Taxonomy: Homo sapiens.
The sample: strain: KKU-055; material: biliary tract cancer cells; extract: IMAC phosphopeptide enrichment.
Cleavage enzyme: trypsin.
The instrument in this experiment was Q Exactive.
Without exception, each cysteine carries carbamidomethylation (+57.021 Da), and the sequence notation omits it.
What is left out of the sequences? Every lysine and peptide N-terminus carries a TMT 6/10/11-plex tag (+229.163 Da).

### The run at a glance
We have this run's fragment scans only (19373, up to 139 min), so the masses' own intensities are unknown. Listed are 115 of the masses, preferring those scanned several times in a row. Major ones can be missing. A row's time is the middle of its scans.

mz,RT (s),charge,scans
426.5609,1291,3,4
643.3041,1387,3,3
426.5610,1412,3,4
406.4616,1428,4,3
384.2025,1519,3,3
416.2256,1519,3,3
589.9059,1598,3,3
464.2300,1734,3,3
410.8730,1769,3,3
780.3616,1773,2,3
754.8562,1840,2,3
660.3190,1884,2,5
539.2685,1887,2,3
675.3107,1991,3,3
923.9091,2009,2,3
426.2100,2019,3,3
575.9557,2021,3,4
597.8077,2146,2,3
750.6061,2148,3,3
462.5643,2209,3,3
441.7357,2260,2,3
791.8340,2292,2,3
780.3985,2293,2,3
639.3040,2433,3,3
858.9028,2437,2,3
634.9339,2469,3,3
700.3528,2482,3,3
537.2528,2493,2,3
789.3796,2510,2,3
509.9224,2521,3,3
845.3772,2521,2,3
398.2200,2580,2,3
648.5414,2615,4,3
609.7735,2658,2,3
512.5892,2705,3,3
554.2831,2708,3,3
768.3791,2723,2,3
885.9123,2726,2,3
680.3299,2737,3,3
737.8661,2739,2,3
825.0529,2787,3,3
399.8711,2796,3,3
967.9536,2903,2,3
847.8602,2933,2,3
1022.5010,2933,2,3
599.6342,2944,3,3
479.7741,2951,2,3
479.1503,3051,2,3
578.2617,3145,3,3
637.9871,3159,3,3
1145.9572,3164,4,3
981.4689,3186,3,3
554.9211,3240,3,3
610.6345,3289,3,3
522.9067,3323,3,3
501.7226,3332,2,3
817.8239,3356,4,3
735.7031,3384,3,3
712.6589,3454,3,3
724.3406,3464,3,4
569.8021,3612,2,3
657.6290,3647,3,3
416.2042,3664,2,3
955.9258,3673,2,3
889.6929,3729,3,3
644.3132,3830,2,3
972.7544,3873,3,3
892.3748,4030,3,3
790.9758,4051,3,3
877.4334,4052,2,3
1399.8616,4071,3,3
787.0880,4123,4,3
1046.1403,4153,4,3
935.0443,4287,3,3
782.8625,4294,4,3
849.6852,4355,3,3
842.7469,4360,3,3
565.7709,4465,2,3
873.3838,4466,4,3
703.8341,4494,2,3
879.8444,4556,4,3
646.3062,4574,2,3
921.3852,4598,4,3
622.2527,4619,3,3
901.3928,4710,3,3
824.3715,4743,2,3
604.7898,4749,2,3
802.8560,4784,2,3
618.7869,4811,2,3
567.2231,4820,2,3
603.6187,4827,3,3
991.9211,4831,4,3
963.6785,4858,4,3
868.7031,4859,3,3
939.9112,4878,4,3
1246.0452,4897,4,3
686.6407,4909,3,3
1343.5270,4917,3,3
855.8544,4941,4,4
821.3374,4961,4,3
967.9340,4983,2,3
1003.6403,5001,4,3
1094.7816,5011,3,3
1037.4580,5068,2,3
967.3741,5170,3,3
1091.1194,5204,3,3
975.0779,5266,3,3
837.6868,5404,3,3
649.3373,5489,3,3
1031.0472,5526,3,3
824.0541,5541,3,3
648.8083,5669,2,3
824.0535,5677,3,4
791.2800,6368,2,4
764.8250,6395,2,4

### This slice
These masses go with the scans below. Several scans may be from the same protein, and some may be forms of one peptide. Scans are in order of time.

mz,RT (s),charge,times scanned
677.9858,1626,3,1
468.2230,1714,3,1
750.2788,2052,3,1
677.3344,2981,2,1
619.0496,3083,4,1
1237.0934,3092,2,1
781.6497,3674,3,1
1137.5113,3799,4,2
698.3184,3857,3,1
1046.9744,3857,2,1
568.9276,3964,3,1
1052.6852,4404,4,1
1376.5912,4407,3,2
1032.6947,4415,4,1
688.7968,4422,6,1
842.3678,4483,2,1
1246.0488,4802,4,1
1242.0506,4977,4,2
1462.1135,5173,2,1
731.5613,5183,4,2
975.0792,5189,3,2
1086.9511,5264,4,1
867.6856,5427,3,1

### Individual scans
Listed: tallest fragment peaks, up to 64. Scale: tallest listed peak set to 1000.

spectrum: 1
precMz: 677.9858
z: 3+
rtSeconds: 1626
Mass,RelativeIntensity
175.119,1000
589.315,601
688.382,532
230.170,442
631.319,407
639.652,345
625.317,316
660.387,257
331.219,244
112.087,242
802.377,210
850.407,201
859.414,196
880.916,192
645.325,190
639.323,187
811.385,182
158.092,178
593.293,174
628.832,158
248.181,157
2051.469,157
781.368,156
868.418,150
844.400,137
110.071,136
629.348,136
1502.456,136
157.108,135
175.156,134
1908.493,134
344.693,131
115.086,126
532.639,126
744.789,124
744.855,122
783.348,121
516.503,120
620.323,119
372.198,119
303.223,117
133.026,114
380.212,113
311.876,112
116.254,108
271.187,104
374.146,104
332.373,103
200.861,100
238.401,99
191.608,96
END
Marked peaks: imm. R-NH3 = 112.087 | y1-H2O = 157.108 | y1-NH3 = 158.092 | y1 = 175.119 | tag ion = 230.170 | a1 = 303.223 | b1 = 331.219 | b5 = 589.315 | prec-H3PO4+++ = 645.325 | a6 = 660.387 | b6 = 688.382 | b14-H3PO4++ = 744.855 | b15-H3PO4++ = 802.377
Suggested sequence: TGSGGVASSSES(ph)NRDRR, 0.25 or TGSGGVAS(ph)SSESNRDRR, 0.25 or TGSGGVASSS(ph)ESNRDRR, 0.20 or TGSGGVASS(ph)SESNRDRR, 0.15
The fragments leave the site open.
From: Splicing factor 3A subunit 2 (SF3A2, Q15428)

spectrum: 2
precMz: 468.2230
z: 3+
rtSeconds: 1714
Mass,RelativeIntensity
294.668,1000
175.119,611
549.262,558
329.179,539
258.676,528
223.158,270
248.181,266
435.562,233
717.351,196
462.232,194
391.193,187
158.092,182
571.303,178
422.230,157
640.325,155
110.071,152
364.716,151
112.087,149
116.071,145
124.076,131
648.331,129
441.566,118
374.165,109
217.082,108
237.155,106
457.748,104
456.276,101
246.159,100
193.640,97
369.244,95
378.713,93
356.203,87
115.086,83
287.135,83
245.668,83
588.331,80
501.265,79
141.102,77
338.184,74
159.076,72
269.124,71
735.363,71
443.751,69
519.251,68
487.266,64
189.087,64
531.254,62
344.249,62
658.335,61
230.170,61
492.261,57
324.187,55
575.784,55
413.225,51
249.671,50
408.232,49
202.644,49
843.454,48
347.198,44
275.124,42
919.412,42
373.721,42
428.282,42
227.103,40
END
Marked peaks: imm. R-NH3 = 112.087 | y1-NH3 = 158.092 | int SA = 159.076 | y1 = 175.119 | int SE-CO = 189.087 | b1++ = 193.640 | int SE = 217.082 | tag ion = 230.170 | b2++ = 237.155 | y2-NH3 = 287.135 | b3++ = 294.668 | b4-H3PO4++ = 329.179 | y3-NH3 = 374.165 | b5-H3PO4++ = 378.713 | y3 = 391.193 | b6-H3PO4++ = 422.230 | prec-H3PO4+++ = 435.562 | b2-NH3 = 456.276 | b7-H3PO4++ = 457.748 | y4 = 462.232 | b8-H3PO4++ = 501.265 | y5-H2O = 531.254 | y5 = 549.262 | b3-NH3 = 571.303 | b3 = 588.331 | y6 = 648.331 | y7-H3PO4 = 717.351 | b6-H3PO4 = 843.454 | y9-H3PO4 = 919.412
Suggested sequence: RSDS(ph)VSASER, 0.99
From: 17S U2 SnRNP complex component HTATSF1 (HTATSF1, O43719)

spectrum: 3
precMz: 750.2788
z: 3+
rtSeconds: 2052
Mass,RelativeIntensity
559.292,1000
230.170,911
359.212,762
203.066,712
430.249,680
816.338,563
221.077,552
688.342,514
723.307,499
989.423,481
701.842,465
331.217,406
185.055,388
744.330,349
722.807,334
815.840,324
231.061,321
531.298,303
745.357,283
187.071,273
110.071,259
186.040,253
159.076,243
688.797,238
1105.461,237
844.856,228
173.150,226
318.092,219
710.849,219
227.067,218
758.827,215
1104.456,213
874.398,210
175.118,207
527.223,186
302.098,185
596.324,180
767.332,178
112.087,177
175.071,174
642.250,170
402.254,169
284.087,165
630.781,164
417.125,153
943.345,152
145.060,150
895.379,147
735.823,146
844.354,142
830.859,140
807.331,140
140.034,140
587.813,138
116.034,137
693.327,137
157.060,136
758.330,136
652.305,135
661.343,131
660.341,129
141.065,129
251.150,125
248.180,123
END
Marked peaks: imm. R-NH3 = 112.087 | int EG-CO = 159.076 | int EG = 187.071 | y2-H2O = 203.066 | y2 = 221.077 | tag ion = 230.170 | int DD = 231.061 | int GED-H2O = 284.087 | int GED = 302.098 | y3-H2O = 318.092 | a1 = 331.217 | b1 = 359.212 | a2 = 402.254 | int GEDD = 417.125 | b2 = 430.249 | a3 = 531.298 | b3 = 559.292 | b9++ = 630.781 | b11-H3PO4++ = 722.807 | b11-H3PO4++ 13C = 723.307 | b5 = 745.357 | b12-H3PO4++ = 758.330 | b12-H3PO4++ 13C = 758.827 | b6 = 874.398 | b7 = 989.423 | b8 = 1104.456 | b8 13C = 1105.461
Suggested sequence: EAEEGEDDRDS(ph)ANGEDDS, 0.95
From: Heterogeneous nuclear ribonucleoproteins C1/C2 (HNRNPC, P07910)

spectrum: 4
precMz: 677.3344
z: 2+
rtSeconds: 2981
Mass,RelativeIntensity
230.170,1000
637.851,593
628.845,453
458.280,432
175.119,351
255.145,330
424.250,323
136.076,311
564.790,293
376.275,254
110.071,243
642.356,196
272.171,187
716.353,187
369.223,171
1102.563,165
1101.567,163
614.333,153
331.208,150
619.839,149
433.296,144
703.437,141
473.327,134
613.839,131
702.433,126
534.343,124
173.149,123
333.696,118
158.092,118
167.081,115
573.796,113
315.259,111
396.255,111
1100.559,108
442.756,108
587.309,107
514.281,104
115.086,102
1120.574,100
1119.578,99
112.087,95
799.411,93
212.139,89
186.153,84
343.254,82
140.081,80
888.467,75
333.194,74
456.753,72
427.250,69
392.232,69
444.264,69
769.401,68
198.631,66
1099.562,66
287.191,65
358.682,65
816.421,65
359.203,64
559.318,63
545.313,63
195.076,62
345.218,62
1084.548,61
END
Marked peaks: imm. R-NH3 = 112.087 | y1-NH3 = 158.092 | y1 = 175.119 | tag ion = 230.170 | y2-NH3 = 255.145 | y2 = 272.171 | a1 = 315.259 | b1 = 343.254 | y3 = 359.203 | b2 = 458.280 | b3 = 545.313 | b4-H3PO4 = 614.333 | y6 = 642.356
Suggested sequence: LDSS(ph)PVSSPR, 0.80 or LDS(ph)SPVSSPR, 0.15
The fragments leave the site open.
From: Zinc finger C3H1 domain-containing protein (ZFC3H1, O60293)

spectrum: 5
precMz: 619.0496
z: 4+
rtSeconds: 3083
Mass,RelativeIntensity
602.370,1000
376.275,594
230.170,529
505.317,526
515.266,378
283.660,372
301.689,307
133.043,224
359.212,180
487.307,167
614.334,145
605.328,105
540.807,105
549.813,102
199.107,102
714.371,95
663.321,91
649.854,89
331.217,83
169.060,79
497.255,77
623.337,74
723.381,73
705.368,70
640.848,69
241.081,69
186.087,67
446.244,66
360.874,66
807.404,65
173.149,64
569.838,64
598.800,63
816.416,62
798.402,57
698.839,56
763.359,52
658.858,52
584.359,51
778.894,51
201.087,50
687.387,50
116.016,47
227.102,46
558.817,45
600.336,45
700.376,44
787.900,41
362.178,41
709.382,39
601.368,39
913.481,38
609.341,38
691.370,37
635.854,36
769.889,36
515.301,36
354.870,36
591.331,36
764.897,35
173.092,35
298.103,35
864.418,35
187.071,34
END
Marked peaks: imm. C(cam) = 133.043 | int EG-H2O = 169.060 | int EA-CO = 173.092 | int EG = 187.071 | int PE-CO = 199.107 | int EA = 201.087 | int PE = 227.102 | tag ion = 230.170 | y3++ = 301.689 | a1 = 331.217 | b1 = 359.212 | y1 = 376.275 | b2 = 446.244 | y2-H2O = 487.307 | y2 = 505.317 | b3-H3PO4 = 515.266 | b6-H3PO4++ = 549.813 | y3-H2O = 584.359 | b6++ = 598.800 | y3 = 602.370 | b7-H3PO4++ = 614.334 | b8-H3PO4++ = 649.854 | b7++ = 663.321 | int EKEA = 687.387 | b8++ = 698.839 | b9-H3PO4++ = 714.371 | b9++ = 763.359 | b10-H3PO4++ = 778.894 | b11-H3PO4++ = 807.404 | int PEKEAE = 913.481
Suggested sequence: ESS(ph)PEKEAEEGCPEK, 0.98
From: 17S U2 SnRNP complex component HTATSF1 (HTATSF1, O43719)

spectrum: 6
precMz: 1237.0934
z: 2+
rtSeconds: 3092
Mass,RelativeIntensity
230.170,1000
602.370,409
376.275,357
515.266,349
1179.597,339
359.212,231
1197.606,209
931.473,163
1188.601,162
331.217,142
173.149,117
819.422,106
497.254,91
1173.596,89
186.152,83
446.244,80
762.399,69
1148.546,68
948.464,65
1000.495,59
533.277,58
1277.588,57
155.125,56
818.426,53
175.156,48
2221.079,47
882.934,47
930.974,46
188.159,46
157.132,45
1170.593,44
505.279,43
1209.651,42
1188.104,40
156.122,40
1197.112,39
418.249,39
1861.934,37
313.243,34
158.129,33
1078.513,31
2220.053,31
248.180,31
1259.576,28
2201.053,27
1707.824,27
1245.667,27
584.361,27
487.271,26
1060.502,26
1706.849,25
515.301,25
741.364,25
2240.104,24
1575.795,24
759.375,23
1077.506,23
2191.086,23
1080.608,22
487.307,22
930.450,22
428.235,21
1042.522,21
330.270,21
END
Same neutral mass as scan 5, in a different charge state and at about the same time. The peaks in common include that scan's b1, b2, y1 and y3.
Marked peaks: tag ion = 230.170 | a1 = 331.217 | b1 = 359.212 | y1 = 376.275 | a2 = 418.249 | b2-H2O = 428.235 | b2 = 446.244 | y2-H2O = 487.307 | b3-H3PO4 = 515.266 | y3-H2O = 584.361 | y3 = 602.370 | b5-H3PO4 = 741.364 | y4 = 762.399 | y5 = 819.422 | y6-H2O = 930.450 | y12++ = 930.974 | y6 = 948.464 | y7 = 1077.506 | y8 = 1148.546 | prec-H3PO4++ = 1188.104 | y9-H2O = 1259.576 | y9 = 1277.588
Suggested sequence: ESS(ph)PEKEAEEGCPEK, 0.99
From: 17S U2 SnRNP complex component HTATSF1 (HTATSF1, O43719)

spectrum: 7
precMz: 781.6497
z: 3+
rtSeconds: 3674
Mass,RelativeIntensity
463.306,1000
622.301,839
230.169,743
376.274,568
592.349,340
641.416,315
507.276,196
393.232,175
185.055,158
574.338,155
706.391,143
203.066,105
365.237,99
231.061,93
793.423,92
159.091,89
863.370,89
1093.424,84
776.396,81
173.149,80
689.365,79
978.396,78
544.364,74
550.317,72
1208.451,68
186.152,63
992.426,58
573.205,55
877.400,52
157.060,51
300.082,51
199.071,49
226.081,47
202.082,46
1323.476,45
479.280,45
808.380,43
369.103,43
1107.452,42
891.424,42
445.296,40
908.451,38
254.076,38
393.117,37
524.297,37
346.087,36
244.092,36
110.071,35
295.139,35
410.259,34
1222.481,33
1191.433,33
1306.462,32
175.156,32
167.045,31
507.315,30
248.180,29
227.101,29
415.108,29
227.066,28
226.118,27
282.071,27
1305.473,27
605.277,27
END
Marked peaks: imm. W = 159.091 | int DS-H2O = 185.055 | int SN = 202.082 | int DS = 203.066 | int NE-H2O = 226.081 | tag ion = 230.169 | int DD = 231.061 | int NE = 244.092 | int DDD = 346.087 | a1 = 365.237 | y1 = 376.274 | b1 = 393.232 | y2-H2O = 445.296 | y2 = 463.306 | a2 = 479.280 | b2 = 507.276 | y3-H2O = 574.338 | y3 = 592.349 | b3-NH3 = 605.277 | b3 = 622.301 | y4-NH3 = 689.365 | y4 = 706.391 | y5-NH3 = 776.396 | y5 = 793.423 | b4 = 808.380 | b5-H3PO4 = 877.400 | y6-NH3 = 891.424 | y6 = 908.451 | b6-H3PO4 = 992.426 | b7-H3PO4 = 1107.452 | b8-H3PO4 = 1222.481
Suggested sequence: YNDWS(ph)DDDDDSNESK, 0.99
From: Armadillo repeat-containing X-linked protein 3 (ARMCX3, Q9UH62)

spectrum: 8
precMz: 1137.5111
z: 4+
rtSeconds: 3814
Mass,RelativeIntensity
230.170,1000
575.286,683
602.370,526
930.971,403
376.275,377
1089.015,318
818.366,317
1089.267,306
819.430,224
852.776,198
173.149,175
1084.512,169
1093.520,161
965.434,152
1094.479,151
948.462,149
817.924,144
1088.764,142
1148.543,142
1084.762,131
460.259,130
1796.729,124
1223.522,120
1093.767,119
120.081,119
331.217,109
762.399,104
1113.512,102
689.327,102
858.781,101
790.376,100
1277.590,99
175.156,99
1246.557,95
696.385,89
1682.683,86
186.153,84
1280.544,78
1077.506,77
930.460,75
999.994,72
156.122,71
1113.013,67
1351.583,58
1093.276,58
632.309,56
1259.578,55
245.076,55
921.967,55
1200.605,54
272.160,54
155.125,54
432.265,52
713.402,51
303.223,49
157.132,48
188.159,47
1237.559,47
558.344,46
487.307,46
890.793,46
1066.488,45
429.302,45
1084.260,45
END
Compared with scan 6, the neutral mass is about 2073.84 Da heavier. The peaks in common include that scan's y1, y3, y4, y6, y7, y8, y9 and y12++.
Marked peaks: imm. F = 120.081 | tag ion = 230.170 | int ED = 245.076 | a1 = 303.223 | b1 = 331.217 | y1 = 376.275 | int AK = 429.302 | a2 = 432.265 | b2 = 460.259 | y2-H2O = 487.307 | int AKE = 558.344 | b3 = 575.286 | y3 = 602.370 | b4 = 632.309 | b5 = 689.327 | int PEKE = 713.402 | y4 = 762.399 | a6 = 790.376 | y10++ = 817.924 | b6 = 818.366 | y12-H2O++ = 921.967 | y6-H2O = 930.460 | y12++ = 930.971 | y6 = 948.462 | b7 = 965.434 | a8 = 1066.488 | y7 = 1077.506 | b8 = 1094.479 | prec-H3PO4++++ = 1113.013 | y15-H3PO4++ = 1113.512 | y8 = 1148.543 | b9 = 1223.522 | y9-H2O = 1259.578 | y9 = 1277.590 | b10 = 1280.544 | b11 = 1351.583
Suggested sequence: TEDGGEFEEGASENNAKES(ph)S(ph)PEKEAEEGCPEK, 0.50 or TEDGGEFEEGAS(ph)ENNAKESS(ph)PEKEAEEGCPEK, 0.40 or TEDGGEFEEGAS(ph)ENNAKES(ph)SPEKEAEEGCPEK, 0.05
The fragments leave the site open.
From: 17S U2 SnRNP complex component HTATSF1 (HTATSF1, O43719)

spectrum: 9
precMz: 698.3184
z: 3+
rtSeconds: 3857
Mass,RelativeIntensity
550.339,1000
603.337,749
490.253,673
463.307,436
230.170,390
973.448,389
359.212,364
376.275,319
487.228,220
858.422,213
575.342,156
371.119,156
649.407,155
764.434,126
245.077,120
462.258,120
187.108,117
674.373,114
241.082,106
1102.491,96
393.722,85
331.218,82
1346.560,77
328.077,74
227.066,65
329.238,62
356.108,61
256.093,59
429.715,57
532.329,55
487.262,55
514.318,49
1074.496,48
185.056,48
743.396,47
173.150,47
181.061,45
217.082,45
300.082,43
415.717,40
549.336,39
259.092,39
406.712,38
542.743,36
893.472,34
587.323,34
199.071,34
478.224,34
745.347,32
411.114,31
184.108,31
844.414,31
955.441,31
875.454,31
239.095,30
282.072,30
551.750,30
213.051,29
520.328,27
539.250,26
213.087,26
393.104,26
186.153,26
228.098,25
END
Marked peaks: int VS = 187.108 | int DE-CO = 217.082 | int DE-H2O = 227.066 | tag ion = 230.170 | int EE-H2O = 241.082 | int DE = 245.077 | int EE = 259.092 | a1 = 331.218 | b1 = 359.212 | y1 = 376.275 | a2 = 462.258 | y2 = 463.307 | b2 = 490.253 | y3-H2O = 532.329 | y3 = 550.339 | a3 = 575.342 | b3 = 603.337 | y4 = 649.407 | b4 = 674.373 | b5-H3PO4 = 743.396 | y5 = 764.434 | b6-H3PO4 = 858.422 | y6 = 893.472 | b7-H3PO4 = 973.448 | b8-H3PO4 = 1102.491 | b10-H3PO4 = 1346.560
Suggested sequence: EMLAS(ph)DDEEDVSSK, 0.99
From: Nexilin (NEXN, Q0ZGT2)

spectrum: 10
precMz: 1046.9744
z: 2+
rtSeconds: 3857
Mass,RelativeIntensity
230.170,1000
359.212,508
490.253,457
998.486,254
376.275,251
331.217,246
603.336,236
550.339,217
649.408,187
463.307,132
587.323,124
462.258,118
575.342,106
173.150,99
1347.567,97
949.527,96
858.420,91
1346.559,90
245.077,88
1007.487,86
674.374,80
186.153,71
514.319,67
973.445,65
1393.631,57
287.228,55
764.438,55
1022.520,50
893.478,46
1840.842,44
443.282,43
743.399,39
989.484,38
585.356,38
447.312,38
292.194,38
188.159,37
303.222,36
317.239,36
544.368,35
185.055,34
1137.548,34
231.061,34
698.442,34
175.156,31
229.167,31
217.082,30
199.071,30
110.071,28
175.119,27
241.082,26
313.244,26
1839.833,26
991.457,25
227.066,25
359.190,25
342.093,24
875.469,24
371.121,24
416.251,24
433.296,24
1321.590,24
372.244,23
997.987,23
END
Same neutral mass as scan 9, at another charge and at about the same time. Recurring here: scan 9's b3, b4, y1, y2, y3, y4, y5 and y6.
Marked peaks: int DE-CO = 217.082 | int DE-H2O = 227.066 | tag ion = 230.170 | int DD = 231.061 | int DE = 245.077 | a1 = 331.217 | b1 = 359.212 | y1 = 376.275 | a2 = 462.258 | y2 = 463.307 | b2 = 490.253 | y3 = 550.339 | a3 = 575.342 | b3 = 603.336 | y4 = 649.408 | b4 = 674.374 | b5-H3PO4 = 743.399 | y5 = 764.438 | b6-H3PO4 = 858.420 | y6-H2O = 875.469 | y6 = 893.478 | b7-H3PO4 = 973.445 | prec-H3PO4++ = 997.987 | y7 = 1022.520 | y8 = 1137.548 | y10-H3PO4 = 1321.590 | b10-H3PO4 = 1346.559 | b10-H3PO4 13C = 1347.567
Suggested sequence: EMLAS(ph)DDEEDVSSK, 0.99
From: Nexilin (NEXN, Q0ZGT2)

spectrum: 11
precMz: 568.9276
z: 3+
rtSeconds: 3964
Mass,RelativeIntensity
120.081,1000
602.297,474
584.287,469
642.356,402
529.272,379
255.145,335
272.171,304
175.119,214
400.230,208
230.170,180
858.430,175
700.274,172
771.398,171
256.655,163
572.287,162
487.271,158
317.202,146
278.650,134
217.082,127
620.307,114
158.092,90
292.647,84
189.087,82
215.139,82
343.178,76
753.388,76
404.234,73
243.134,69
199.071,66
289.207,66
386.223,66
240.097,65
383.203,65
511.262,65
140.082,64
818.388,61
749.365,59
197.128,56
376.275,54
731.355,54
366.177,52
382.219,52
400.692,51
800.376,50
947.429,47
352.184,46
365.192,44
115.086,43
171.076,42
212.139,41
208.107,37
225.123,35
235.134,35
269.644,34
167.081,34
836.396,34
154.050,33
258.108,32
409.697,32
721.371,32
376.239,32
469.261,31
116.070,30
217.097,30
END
Marked peaks: imm. F = 120.081 | y1-NH3 = 158.092 | y1 = 175.119 | int SE-CO = 189.087 | int SE-H2O = 199.071 | int EL-CO = 215.139 | int SE = 217.082 | int EL-H2O = 225.123 | tag ion = 230.170 | int EQ-H2O = 240.097 | int EL = 243.134 | y2-NH3 = 255.145 | int EQ = 258.108 | y2 = 272.171 | a1 = 289.207 | b1 = 317.202 | a2 = 376.239 | y3-H2O = 382.219 | y3-NH3 = 383.203 | b2-H2O = 386.223 | y3 = 400.230 | b2 = 404.234 | b3-H3PO4 = 487.271 | y4-H2O = 511.262 | y4 = 529.272 | b4-H3PO4 = 602.297 | y5 = 642.356 | b4 = 700.274 | b5-H3PO4 = 749.365 | y6-H2O = 753.388 | y6 = 771.398 | b6-H3PO4 = 836.396 | y7 = 858.430
Suggested sequence: SST(ph)DFSELEQPR, 0.90 or SS(ph)TDFSELEQPR, 0.05
The fragments leave the site open.
From: Leucine zipper protein 1 (LUZP1, Q86V48)

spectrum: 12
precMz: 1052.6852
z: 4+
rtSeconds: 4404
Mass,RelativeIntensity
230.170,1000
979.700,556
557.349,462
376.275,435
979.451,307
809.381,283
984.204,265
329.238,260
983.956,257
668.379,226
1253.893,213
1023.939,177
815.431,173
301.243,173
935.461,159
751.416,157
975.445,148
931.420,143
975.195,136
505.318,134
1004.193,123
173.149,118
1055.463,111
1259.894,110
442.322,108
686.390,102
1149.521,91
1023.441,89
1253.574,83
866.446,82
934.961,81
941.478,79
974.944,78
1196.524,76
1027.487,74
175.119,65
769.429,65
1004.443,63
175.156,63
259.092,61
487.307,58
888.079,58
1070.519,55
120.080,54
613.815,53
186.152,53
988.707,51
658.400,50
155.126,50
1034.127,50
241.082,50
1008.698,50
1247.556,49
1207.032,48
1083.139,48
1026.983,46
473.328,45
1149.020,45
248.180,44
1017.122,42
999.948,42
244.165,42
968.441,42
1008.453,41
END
Marked peaks: imm. F = 120.080 | tag ion = 230.170 | int EE-H2O = 241.082 | int EE = 259.092 | a1 = 301.243 | b1 = 329.238 | y1 = 376.275 | b2 = 442.322 | y2-H2O = 487.307 | y2 = 505.318 | b3 = 557.349 | b9-H3PO4++ = 613.815 | a4 = 658.400 | y3 = 668.379 | b4 = 686.390 | y4-H3PO4 = 751.416 | b12-H3PO4++ = 809.381 | b5 = 815.431 | y5-H3PO4 = 866.446 | b14-H3PO4++ = 931.420 | y11-H3PO4++ = 934.961 | y11-H3PO4++ 13C = 935.461 | b7-H3PO4 = 941.478 | y11-H2O++ = 974.944 | y11-H2O++ 13C = 975.445 | y11++ = 983.956 | b8-H3PO4 = 1070.519 | y8-H3PO4 = 1253.574
Suggested sequence: VLDEEGS(ph)EREFDEDS(ph)DEKEEEEDT(ph)YEK, 0.99
From: 17S U2 SnRNP complex component HTATSF1 (HTATSF1, O43719)

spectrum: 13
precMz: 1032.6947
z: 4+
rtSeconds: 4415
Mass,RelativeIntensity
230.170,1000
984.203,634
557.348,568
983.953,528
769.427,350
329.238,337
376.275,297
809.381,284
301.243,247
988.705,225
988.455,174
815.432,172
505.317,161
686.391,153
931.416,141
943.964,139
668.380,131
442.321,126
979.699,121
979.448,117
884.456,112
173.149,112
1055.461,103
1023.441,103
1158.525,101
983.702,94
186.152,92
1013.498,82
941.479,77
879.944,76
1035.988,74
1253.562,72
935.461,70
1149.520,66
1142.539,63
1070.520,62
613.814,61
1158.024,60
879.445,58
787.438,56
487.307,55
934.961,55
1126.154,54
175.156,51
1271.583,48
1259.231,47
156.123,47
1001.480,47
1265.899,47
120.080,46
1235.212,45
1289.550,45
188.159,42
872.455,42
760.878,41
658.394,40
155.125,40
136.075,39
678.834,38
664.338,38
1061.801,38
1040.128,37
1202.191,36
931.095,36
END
Compared with scan 12, the neutral mass is about 79.96 Da lighter. Shared peaks include that scan's b1, b2, b3, b4, b5, y1, y2 and y3. Moved by the same mass, divided by the ion's charge: that scan's y11++ to 943.964.
Marked peaks: imm. F = 120.080 | imm. Y = 136.075 | tag ion = 230.170 | a1 = 301.243 | b1 = 329.238 | y1 = 376.275 | b2 = 442.321 | y2-H2O = 487.307 | y2 = 505.317 | b3 = 557.348 | b9-H3PO4++ = 613.814 | a4 = 658.394 | y3 = 668.380 | b4 = 686.391 | y4 = 769.427 | a5 = 787.438 | b12-H3PO4++ = 809.381 | b5 = 815.432 | b6 = 872.455 | y10++ = 879.445 | y10++ 13C = 879.944 | y5 = 884.456 | b14-H3PO4++ = 931.416 | y11-H2O++ = 934.961 | y11-H2O++ 13C = 935.461 | b7-H3PO4 = 941.479 | y11++ = 943.964 | y12++ = 1001.480 | y6 = 1013.498 | y13-H3PO4++ = 1035.988 | b8-H3PO4 = 1070.520 | y7 = 1142.539 | y15-H3PO4++ = 1158.024 | y15-H3PO4++ 13C = 1158.525 | y8-H2O = 1253.562 | y8 = 1271.583
Suggested sequence: VLDEEGS(ph)EREFDEDS(ph)DEKEEEEDTYEK, 0.99
From: 17S U2 SnRNP complex component HTATSF1 (HTATSF1, O43719)

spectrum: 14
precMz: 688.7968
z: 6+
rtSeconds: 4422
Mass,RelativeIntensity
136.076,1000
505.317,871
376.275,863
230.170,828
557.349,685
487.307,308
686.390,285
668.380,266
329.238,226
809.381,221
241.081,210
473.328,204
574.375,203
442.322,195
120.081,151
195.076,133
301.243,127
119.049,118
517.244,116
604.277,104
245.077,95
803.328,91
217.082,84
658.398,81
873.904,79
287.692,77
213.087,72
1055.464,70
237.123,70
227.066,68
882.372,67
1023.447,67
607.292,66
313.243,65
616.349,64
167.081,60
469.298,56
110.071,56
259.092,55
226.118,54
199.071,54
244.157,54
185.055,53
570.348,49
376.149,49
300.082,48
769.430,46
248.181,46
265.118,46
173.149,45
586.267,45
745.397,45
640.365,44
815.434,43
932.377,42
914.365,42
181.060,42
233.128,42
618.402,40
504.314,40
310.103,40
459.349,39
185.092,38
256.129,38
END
Same neutral mass as scan 13, in a different charge state and at about the same time. The peaks in common include scan 13's b2, b3, b4, b5, y1, y2, y3 and y4.
Marked peaks: imm. F = 120.081 | imm. Y = 136.076 | int DT-H2O = 199.071 | int DT = 217.082 | int DE-H2O = 227.066 | tag ion = 230.170 | int TY-CO = 237.123 | int EE-H2O = 241.081 | y2-H2O++ = 244.157 | int DE = 245.077 | int EE = 259.092 | int TY = 265.118 | a1 = 301.243 | b1 = 329.238 | y1 = 376.275 | b2 = 442.322 | y2-H2O = 487.307 | y2 = 505.317 | b3 = 557.349 | int EKE = 616.349 | a4 = 658.398 | y3 = 668.380 | b4 = 686.390 | int EKEE = 745.397 | y4 = 769.430 | b12-H3PO4++ = 809.381 | b5 = 815.434 | b13-H3PO4++ = 873.904
Suggested sequence: VLDEEGS(ph)EREFDEDS(ph)DEKEEEEDTYEK, 0.85
From: 17S U2 SnRNP complex component HTATSF1 (HTATSF1, O43719)

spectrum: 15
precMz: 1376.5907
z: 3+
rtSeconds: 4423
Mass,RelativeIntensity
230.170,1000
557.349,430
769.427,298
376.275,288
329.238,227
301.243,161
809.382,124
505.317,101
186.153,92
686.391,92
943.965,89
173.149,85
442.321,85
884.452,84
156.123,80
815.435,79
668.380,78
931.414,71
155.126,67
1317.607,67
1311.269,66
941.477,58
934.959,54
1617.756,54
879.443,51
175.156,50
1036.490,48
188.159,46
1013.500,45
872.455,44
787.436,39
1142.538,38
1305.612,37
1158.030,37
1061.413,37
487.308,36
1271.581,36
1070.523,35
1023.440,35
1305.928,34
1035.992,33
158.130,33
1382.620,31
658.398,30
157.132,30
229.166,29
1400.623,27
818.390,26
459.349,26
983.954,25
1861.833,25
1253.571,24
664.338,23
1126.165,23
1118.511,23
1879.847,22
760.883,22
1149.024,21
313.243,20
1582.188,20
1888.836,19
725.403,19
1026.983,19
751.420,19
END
The same neutral mass as scan 13, at another charge and at about the same time. Recurring here: that scan's y3, y4, y5, y6, y7, y8, y10++ and y11++.
Marked peaks: tag ion = 230.170 | a1 = 301.243 | b1 = 329.238 | y1 = 376.275 | b2 = 442.321 | y2-H2O = 487.308 | y2 = 505.317 | b3 = 557.349 | a4 = 658.398 | y3 = 668.380 | b4 = 686.391 | y4-H2O = 751.420 | y4 = 769.427 | a5 = 787.436 | b12-H3PO4++ = 809.382 | b5 = 815.435 | b6 = 872.455 | y10++ = 879.443 | y5 = 884.452 | b14-H3PO4++ = 931.414 | y11-H2O++ = 934.959 | b7-H3PO4 = 941.477 | y11++ = 943.965 | y6 = 1013.500 | y13-H3PO4++ = 1035.992 | y13-H3PO4++ 13C = 1036.490 | b8-H3PO4 = 1070.523 | y7 = 1142.538 | y15-H3PO4++ = 1158.030 | y8-H2O = 1253.571 | y8 = 1271.581 | y9-H2O = 1382.620 | y9 = 1400.623 | b12-H3PO4 = 1617.756 | b14-H3PO4 = 1861.833
Suggested sequence: VLDEEGS(ph)EREFDEDS(ph)DEKEEEEDTYEK, 0.99
From: 17S U2 SnRNP complex component HTATSF1 (HTATSF1, O43719)

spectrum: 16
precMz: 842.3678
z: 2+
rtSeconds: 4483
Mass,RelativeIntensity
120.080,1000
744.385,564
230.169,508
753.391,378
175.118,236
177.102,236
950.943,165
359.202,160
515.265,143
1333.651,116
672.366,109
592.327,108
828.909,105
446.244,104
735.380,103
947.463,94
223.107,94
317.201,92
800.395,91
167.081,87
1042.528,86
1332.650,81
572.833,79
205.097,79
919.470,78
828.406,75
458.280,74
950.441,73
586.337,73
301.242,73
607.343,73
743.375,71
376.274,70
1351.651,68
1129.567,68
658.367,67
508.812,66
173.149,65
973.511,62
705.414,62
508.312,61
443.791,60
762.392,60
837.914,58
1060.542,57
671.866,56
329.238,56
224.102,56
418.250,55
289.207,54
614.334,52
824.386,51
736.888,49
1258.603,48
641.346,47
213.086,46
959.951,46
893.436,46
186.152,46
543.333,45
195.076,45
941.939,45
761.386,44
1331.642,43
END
Marked peaks: imm. F = 120.080 | y1 = 175.118 | tag ion = 230.169 | a1 = 289.207 | b1 = 317.201 | y3 = 359.202 | a2 = 418.250 | b2 = 446.244 | b3-H3PO4 = 515.265 | b4-H3PO4 = 614.334 | b5-H3PO4 = 743.375 | b6-H3PO4 = 800.395 | b7-H3PO4 = 947.463 | y9-H3PO4 = 973.511 | b8-H3PO4 = 1060.542
Suggested sequence: SES(ph)VEGFLS(ph)PSR, 0.95
From: Calmodulin-regulated spectrin-associated protein 2 (CAMSAP2, Q08AD1)

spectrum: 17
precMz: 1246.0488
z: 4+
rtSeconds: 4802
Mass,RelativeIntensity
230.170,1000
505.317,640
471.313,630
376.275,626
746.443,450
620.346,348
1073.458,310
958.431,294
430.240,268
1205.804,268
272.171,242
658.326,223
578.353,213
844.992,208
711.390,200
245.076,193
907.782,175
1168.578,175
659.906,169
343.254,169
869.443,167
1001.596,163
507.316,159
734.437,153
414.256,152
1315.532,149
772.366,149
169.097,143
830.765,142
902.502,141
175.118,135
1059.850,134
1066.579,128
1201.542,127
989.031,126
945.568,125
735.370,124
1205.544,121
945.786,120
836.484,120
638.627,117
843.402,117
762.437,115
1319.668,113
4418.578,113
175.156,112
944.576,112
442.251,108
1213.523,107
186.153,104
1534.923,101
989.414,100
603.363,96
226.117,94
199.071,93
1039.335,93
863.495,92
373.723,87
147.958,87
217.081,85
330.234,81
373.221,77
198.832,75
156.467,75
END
Marked peaks: tag ion = 230.170 | y1 = 376.275 | b2-CH4SO = 442.251 | y2 = 505.317 | y6++ = 603.363 | y3 = 620.346 | y7++ = 659.906 | y14+++ = 711.390 | y4 = 735.370 | y17+++ = 830.765 | y10-NH3++ = 836.484 | y10++ = 844.992 | y11++ = 902.502 | y20+++ = 945.786 | y14++ = 1066.579
Suggested sequence: M(ox)ES(ph)EGGADDSAEEGDLLDDDDNEDRGDDQLELIKDDEK, 0.75 or M(ox)ESEGGADDS(ph)AEEGDLLDDDDNEDRGDDQLELIKDDEK, 0.15
The fragments leave the site open.
From: Heterogeneous nuclear ribonucleoproteins C1/C2 (HNRNPC, P07910)

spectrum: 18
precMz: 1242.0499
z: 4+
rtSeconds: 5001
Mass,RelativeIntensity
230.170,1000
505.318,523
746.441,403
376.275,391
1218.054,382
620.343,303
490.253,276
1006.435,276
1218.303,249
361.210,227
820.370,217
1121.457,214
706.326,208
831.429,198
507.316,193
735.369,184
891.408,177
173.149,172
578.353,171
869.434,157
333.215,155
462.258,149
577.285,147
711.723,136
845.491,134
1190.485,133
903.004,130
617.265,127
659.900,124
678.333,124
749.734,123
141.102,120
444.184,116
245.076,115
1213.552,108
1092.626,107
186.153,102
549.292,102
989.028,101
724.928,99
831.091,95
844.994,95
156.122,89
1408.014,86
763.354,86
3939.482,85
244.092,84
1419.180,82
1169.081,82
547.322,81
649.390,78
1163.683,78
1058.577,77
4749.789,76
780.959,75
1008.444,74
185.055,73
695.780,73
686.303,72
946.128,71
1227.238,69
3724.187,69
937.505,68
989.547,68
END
Marked peaks: tag ion = 230.170 | int NE = 244.092 | int ED = 245.076 | a1 = 333.215 | b1 = 361.210 | y1 = 376.275 | int DRGD = 444.184 | a2 = 462.258 | b2 = 490.253 | y2 = 505.318 | a3 = 549.292 | b3 = 577.285 | y3 = 620.343 | y7++ = 659.900 | a4 = 678.333 | b4 = 706.326 | y4 = 735.369 | y15+++ = 749.734 | b5 = 763.354 | y9++ = 780.959 | b6 = 820.370 | y10++ = 844.994 | y10++ 13C = 845.491 | b7 = 891.408 | b8 = 1006.435 | y5 = 1092.626 | b9 = 1121.457 | b10-H3PO4 = 1190.485
Suggested sequence: MESEGGADDS(ph)AEEGDLLDDDDNEDRGDDQLELIKDDEK, 0.99
From: Heterogeneous nuclear ribonucleoproteins C1/C2 (HNRNPC, P07910)

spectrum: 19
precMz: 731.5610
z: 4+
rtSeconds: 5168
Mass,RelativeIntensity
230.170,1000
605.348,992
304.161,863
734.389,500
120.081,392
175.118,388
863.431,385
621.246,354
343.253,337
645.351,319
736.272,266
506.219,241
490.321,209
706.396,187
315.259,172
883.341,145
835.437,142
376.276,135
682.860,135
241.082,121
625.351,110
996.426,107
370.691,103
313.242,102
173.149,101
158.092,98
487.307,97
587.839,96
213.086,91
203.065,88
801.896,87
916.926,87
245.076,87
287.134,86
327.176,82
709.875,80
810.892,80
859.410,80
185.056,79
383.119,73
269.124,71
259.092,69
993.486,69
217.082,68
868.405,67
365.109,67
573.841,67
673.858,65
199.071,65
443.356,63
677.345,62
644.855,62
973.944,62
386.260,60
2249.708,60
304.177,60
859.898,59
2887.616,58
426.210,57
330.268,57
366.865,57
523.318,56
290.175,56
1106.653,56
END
Marked peaks: imm. F = 120.081 | y1-NH3 = 158.092 | y1 = 175.118 | int DS-H2O = 185.056 | int DS = 203.065 | int DE-CO = 217.082 | tag ion = 230.170 | int EE-H2O = 241.082 | int DE = 245.076 | int EE = 259.092 | y2-NH3 = 287.134 | y2 = 304.161 | a1 = 315.259 | b1 = 343.253 | int EK = 487.307 | b2 = 490.321 | y4 = 506.219 | b3 = 605.348 | y5 = 621.246 | y9++ = 677.345 | a4 = 706.396 | b4 = 734.389 | y6 = 736.272 | a5 = 835.437 | b5 = 863.431 | y7 = 883.341 | y8 = 996.426
Suggested sequence: LFDEEEDS(ph)S(ph)EKLFDDSDER, 0.99
From: 17S U2 SnRNP complex component HTATSF1 (HTATSF1, O43719)

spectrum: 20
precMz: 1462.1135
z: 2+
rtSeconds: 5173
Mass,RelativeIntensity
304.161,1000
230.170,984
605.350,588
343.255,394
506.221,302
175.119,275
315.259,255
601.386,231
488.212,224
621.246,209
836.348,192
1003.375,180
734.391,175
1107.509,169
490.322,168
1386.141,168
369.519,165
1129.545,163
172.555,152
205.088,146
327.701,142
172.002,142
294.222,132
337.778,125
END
The same neutral mass as scan 19, in a different charge state and at about the same time. Shared peaks include that scan's b1, b2, b3, b4, y1, y2, y4 and y5.
Marked peaks: y1 = 175.119 | tag ion = 230.170 | y2 = 304.161 | a1 = 315.259 | b1 = 343.255 | y4-H2O = 488.212 | b2 = 490.322 | y4 = 506.221 | b3 = 605.350 | y5 = 621.246 | b4 = 734.391 | b7 = 1107.509
Suggested sequence: LFDEEEDS(ph)S(ph)EKLFDDSDER, 0.98
From: 17S U2 SnRNP complex component HTATSF1 (HTATSF1, O43719)

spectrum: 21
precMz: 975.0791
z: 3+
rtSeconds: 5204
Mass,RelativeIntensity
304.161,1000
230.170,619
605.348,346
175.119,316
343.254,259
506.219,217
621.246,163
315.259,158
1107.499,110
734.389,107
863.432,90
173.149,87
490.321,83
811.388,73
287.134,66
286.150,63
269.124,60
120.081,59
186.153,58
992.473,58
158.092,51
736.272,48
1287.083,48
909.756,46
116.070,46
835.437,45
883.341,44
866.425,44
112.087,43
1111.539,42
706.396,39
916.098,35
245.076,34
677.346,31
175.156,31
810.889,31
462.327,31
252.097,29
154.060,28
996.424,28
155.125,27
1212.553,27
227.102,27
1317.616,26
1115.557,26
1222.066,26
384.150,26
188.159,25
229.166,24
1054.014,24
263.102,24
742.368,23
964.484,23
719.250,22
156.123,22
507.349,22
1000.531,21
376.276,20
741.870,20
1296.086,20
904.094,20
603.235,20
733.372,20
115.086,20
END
The same neutral mass as scan 19, in a different charge state. Shared peaks include scan 19's y1, y2, y4, y5, y6, y7, y8 and y9++.
Marked peaks: imm. R-NH3 = 112.087 | imm. F = 120.081 | y1-NH3 = 158.092 | y1 = 175.119 | tag ion = 230.170 | int DE = 245.076 | int FD = 263.102 | y2-H2O = 286.150 | y2-NH3 = 287.134 | y2 = 304.161 | a1 = 315.259 | b1 = 343.254 | a2 = 462.327 | b2 = 490.321 | y4 = 506.219 | y5-H2O = 603.235 | b3 = 605.348 | y5 = 621.246 | y9++ = 677.346 | a4 = 706.396 | y6-NH3 = 719.250 | b4 = 734.389 | y6 = 736.272 | y10++ = 741.870 | y10++ 13C = 742.368 | a5 = 835.437 | b5 = 863.432 | y7 = 883.341 | a6 = 964.484 | b6 = 992.473 | y8 = 996.424 | b7 = 1107.499
Suggested sequence: LFDEEEDS(ph)S(ph)EKLFDDSDER, 0.99
From: 17S U2 SnRNP complex component HTATSF1 (HTATSF1, O43719)

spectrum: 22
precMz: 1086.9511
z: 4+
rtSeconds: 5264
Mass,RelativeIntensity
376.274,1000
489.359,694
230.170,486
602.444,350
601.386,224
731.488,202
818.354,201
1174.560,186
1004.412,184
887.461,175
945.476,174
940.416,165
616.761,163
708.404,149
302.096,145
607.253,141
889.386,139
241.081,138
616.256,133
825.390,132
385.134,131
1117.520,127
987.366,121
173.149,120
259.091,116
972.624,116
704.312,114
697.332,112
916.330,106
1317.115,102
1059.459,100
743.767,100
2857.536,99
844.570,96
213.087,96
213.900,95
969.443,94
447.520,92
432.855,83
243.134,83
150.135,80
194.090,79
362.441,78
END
Marked peaks: tag ion = 230.170 | int EE-H2O = 241.081 | int LE = 243.134 | int EE = 259.091 | int ADD = 302.096 | y1 = 376.274 | y2 = 489.359 | y3 = 602.444 | b4-H3PO4 = 704.312 | y10++ = 708.404 | y4 = 731.488 | b6-H3PO4 = 818.354 | y5 = 844.570 | y13++ = 887.461 | b7-H3PO4 = 889.386 | b6 = 916.330 | y6 = 972.624 | b7 = 987.366 | b8-H3PO4 = 1004.412 | y17++ = 1117.520
Suggested sequence: M(ox)ES(ph)EGGADDS(ph)AEEGDLLDDDDNEDRGDDQLELIK, 0.90
From: Heterogeneous nuclear ribonucleoproteins C1/C2 (HNRNPC, P07910)

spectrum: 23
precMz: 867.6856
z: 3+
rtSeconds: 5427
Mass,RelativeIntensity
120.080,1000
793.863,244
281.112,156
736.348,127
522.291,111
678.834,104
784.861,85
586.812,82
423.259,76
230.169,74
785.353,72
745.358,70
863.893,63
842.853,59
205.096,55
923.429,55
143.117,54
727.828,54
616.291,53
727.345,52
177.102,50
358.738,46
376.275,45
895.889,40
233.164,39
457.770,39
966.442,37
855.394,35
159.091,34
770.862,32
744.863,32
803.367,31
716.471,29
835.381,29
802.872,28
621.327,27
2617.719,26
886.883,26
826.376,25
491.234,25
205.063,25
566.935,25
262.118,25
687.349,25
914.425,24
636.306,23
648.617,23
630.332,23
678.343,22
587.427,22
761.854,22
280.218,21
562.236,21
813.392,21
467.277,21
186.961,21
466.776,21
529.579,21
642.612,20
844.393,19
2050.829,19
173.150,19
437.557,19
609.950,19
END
Marked peaks: none made
Suggested sequence: no reliable match

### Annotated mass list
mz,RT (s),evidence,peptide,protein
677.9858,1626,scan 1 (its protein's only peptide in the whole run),TGSGGVASSSES(ph)NRDRR (site uncertain),SF3A2 (rests on one peptide)
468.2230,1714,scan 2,RSDS(ph)VSASER,HTATSF1
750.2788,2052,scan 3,EAEEGEDDRDS(ph)ANGEDDS,HNRNPC
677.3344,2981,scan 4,LDSS(ph)PVSSPR (site uncertain),ZFC3H1
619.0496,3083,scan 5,ESS(ph)PEKEAEEGCPEK,HTATSF1
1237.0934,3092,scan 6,ESS(ph)PEKEAEEGCPEK,HTATSF1
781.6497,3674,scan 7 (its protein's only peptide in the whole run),YNDWS(ph)DDDDDSNESK,ARMCX3 (rests on one peptide)
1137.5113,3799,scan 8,TEDGGEFEEGASENNAKES(ph)S(ph)PEKEAEEGCPEK (site uncertain),HTATSF1
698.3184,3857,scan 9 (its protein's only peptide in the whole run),EMLAS(ph)DDEEDVSSK,NEXN (rests on one peptide)
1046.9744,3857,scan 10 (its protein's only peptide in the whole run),EMLAS(ph)DDEEDVSSK,NEXN (rests on one peptide)
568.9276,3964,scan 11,SST(ph)DFSELEQPR (site uncertain),LUZP1
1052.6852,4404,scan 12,VLDEEGS(ph)EREFDEDS(ph)DEKEEEEDT(ph)YEK,HTATSF1
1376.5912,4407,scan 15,VLDEEGS(ph)EREFDEDS(ph)DEKEEEEDTYEK,HTATSF1
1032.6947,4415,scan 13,VLDEEGS(ph)EREFDEDS(ph)DEKEEEEDTYEK,HTATSF1
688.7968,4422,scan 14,VLDEEGS(ph)EREFDEDS(ph)DEKEEEEDTYEK,HTATSF1
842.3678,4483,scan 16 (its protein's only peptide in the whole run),SES(ph)VEGFLS(ph)PSR,CAMSAP2 (rests on one peptide)
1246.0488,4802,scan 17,M(ox)ES(ph)EGGADDSAEEGDLLDDDDNEDRGDDQLELIKDDEK (site uncertain),HNRNPC
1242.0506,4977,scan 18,MESEGGADDS(ph)AEEGDLLDDDDNEDRGDDQLELIKDDEK,HNRNPC
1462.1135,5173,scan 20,LFDEEEDS(ph)S(ph)EKLFDDSDER,HTATSF1
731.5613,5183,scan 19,LFDEEEDS(ph)S(ph)EKLFDDSDER,HTATSF1
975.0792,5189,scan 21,LFDEEEDS(ph)S(ph)EKLFDDSDER,HTATSF1
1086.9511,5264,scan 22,M(ox)ES(ph)EGGADDS(ph)AEEGDLLDDDDNEDRGDDQLELIK,HNRNPC
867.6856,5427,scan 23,unknown,-

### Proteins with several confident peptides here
- Scans 2, 5, 6, 8, 12, 13, 14, 15, 19, 20 and 21: 5 peptides of 17S U2 SnRNP complex component HTATSF1 (HTATSF1, O43719). These scans cover residues 384-393, 434-465, 610-636 and 706-724 of its 755 residues.
- Scans 3, 17, 18 and 22: 3 peptides of Heterogeneous nuclear ribonucleoproteins C1/C2 (HNRNPC, P07910). These scans cover residues 251-306 of its 306 residues.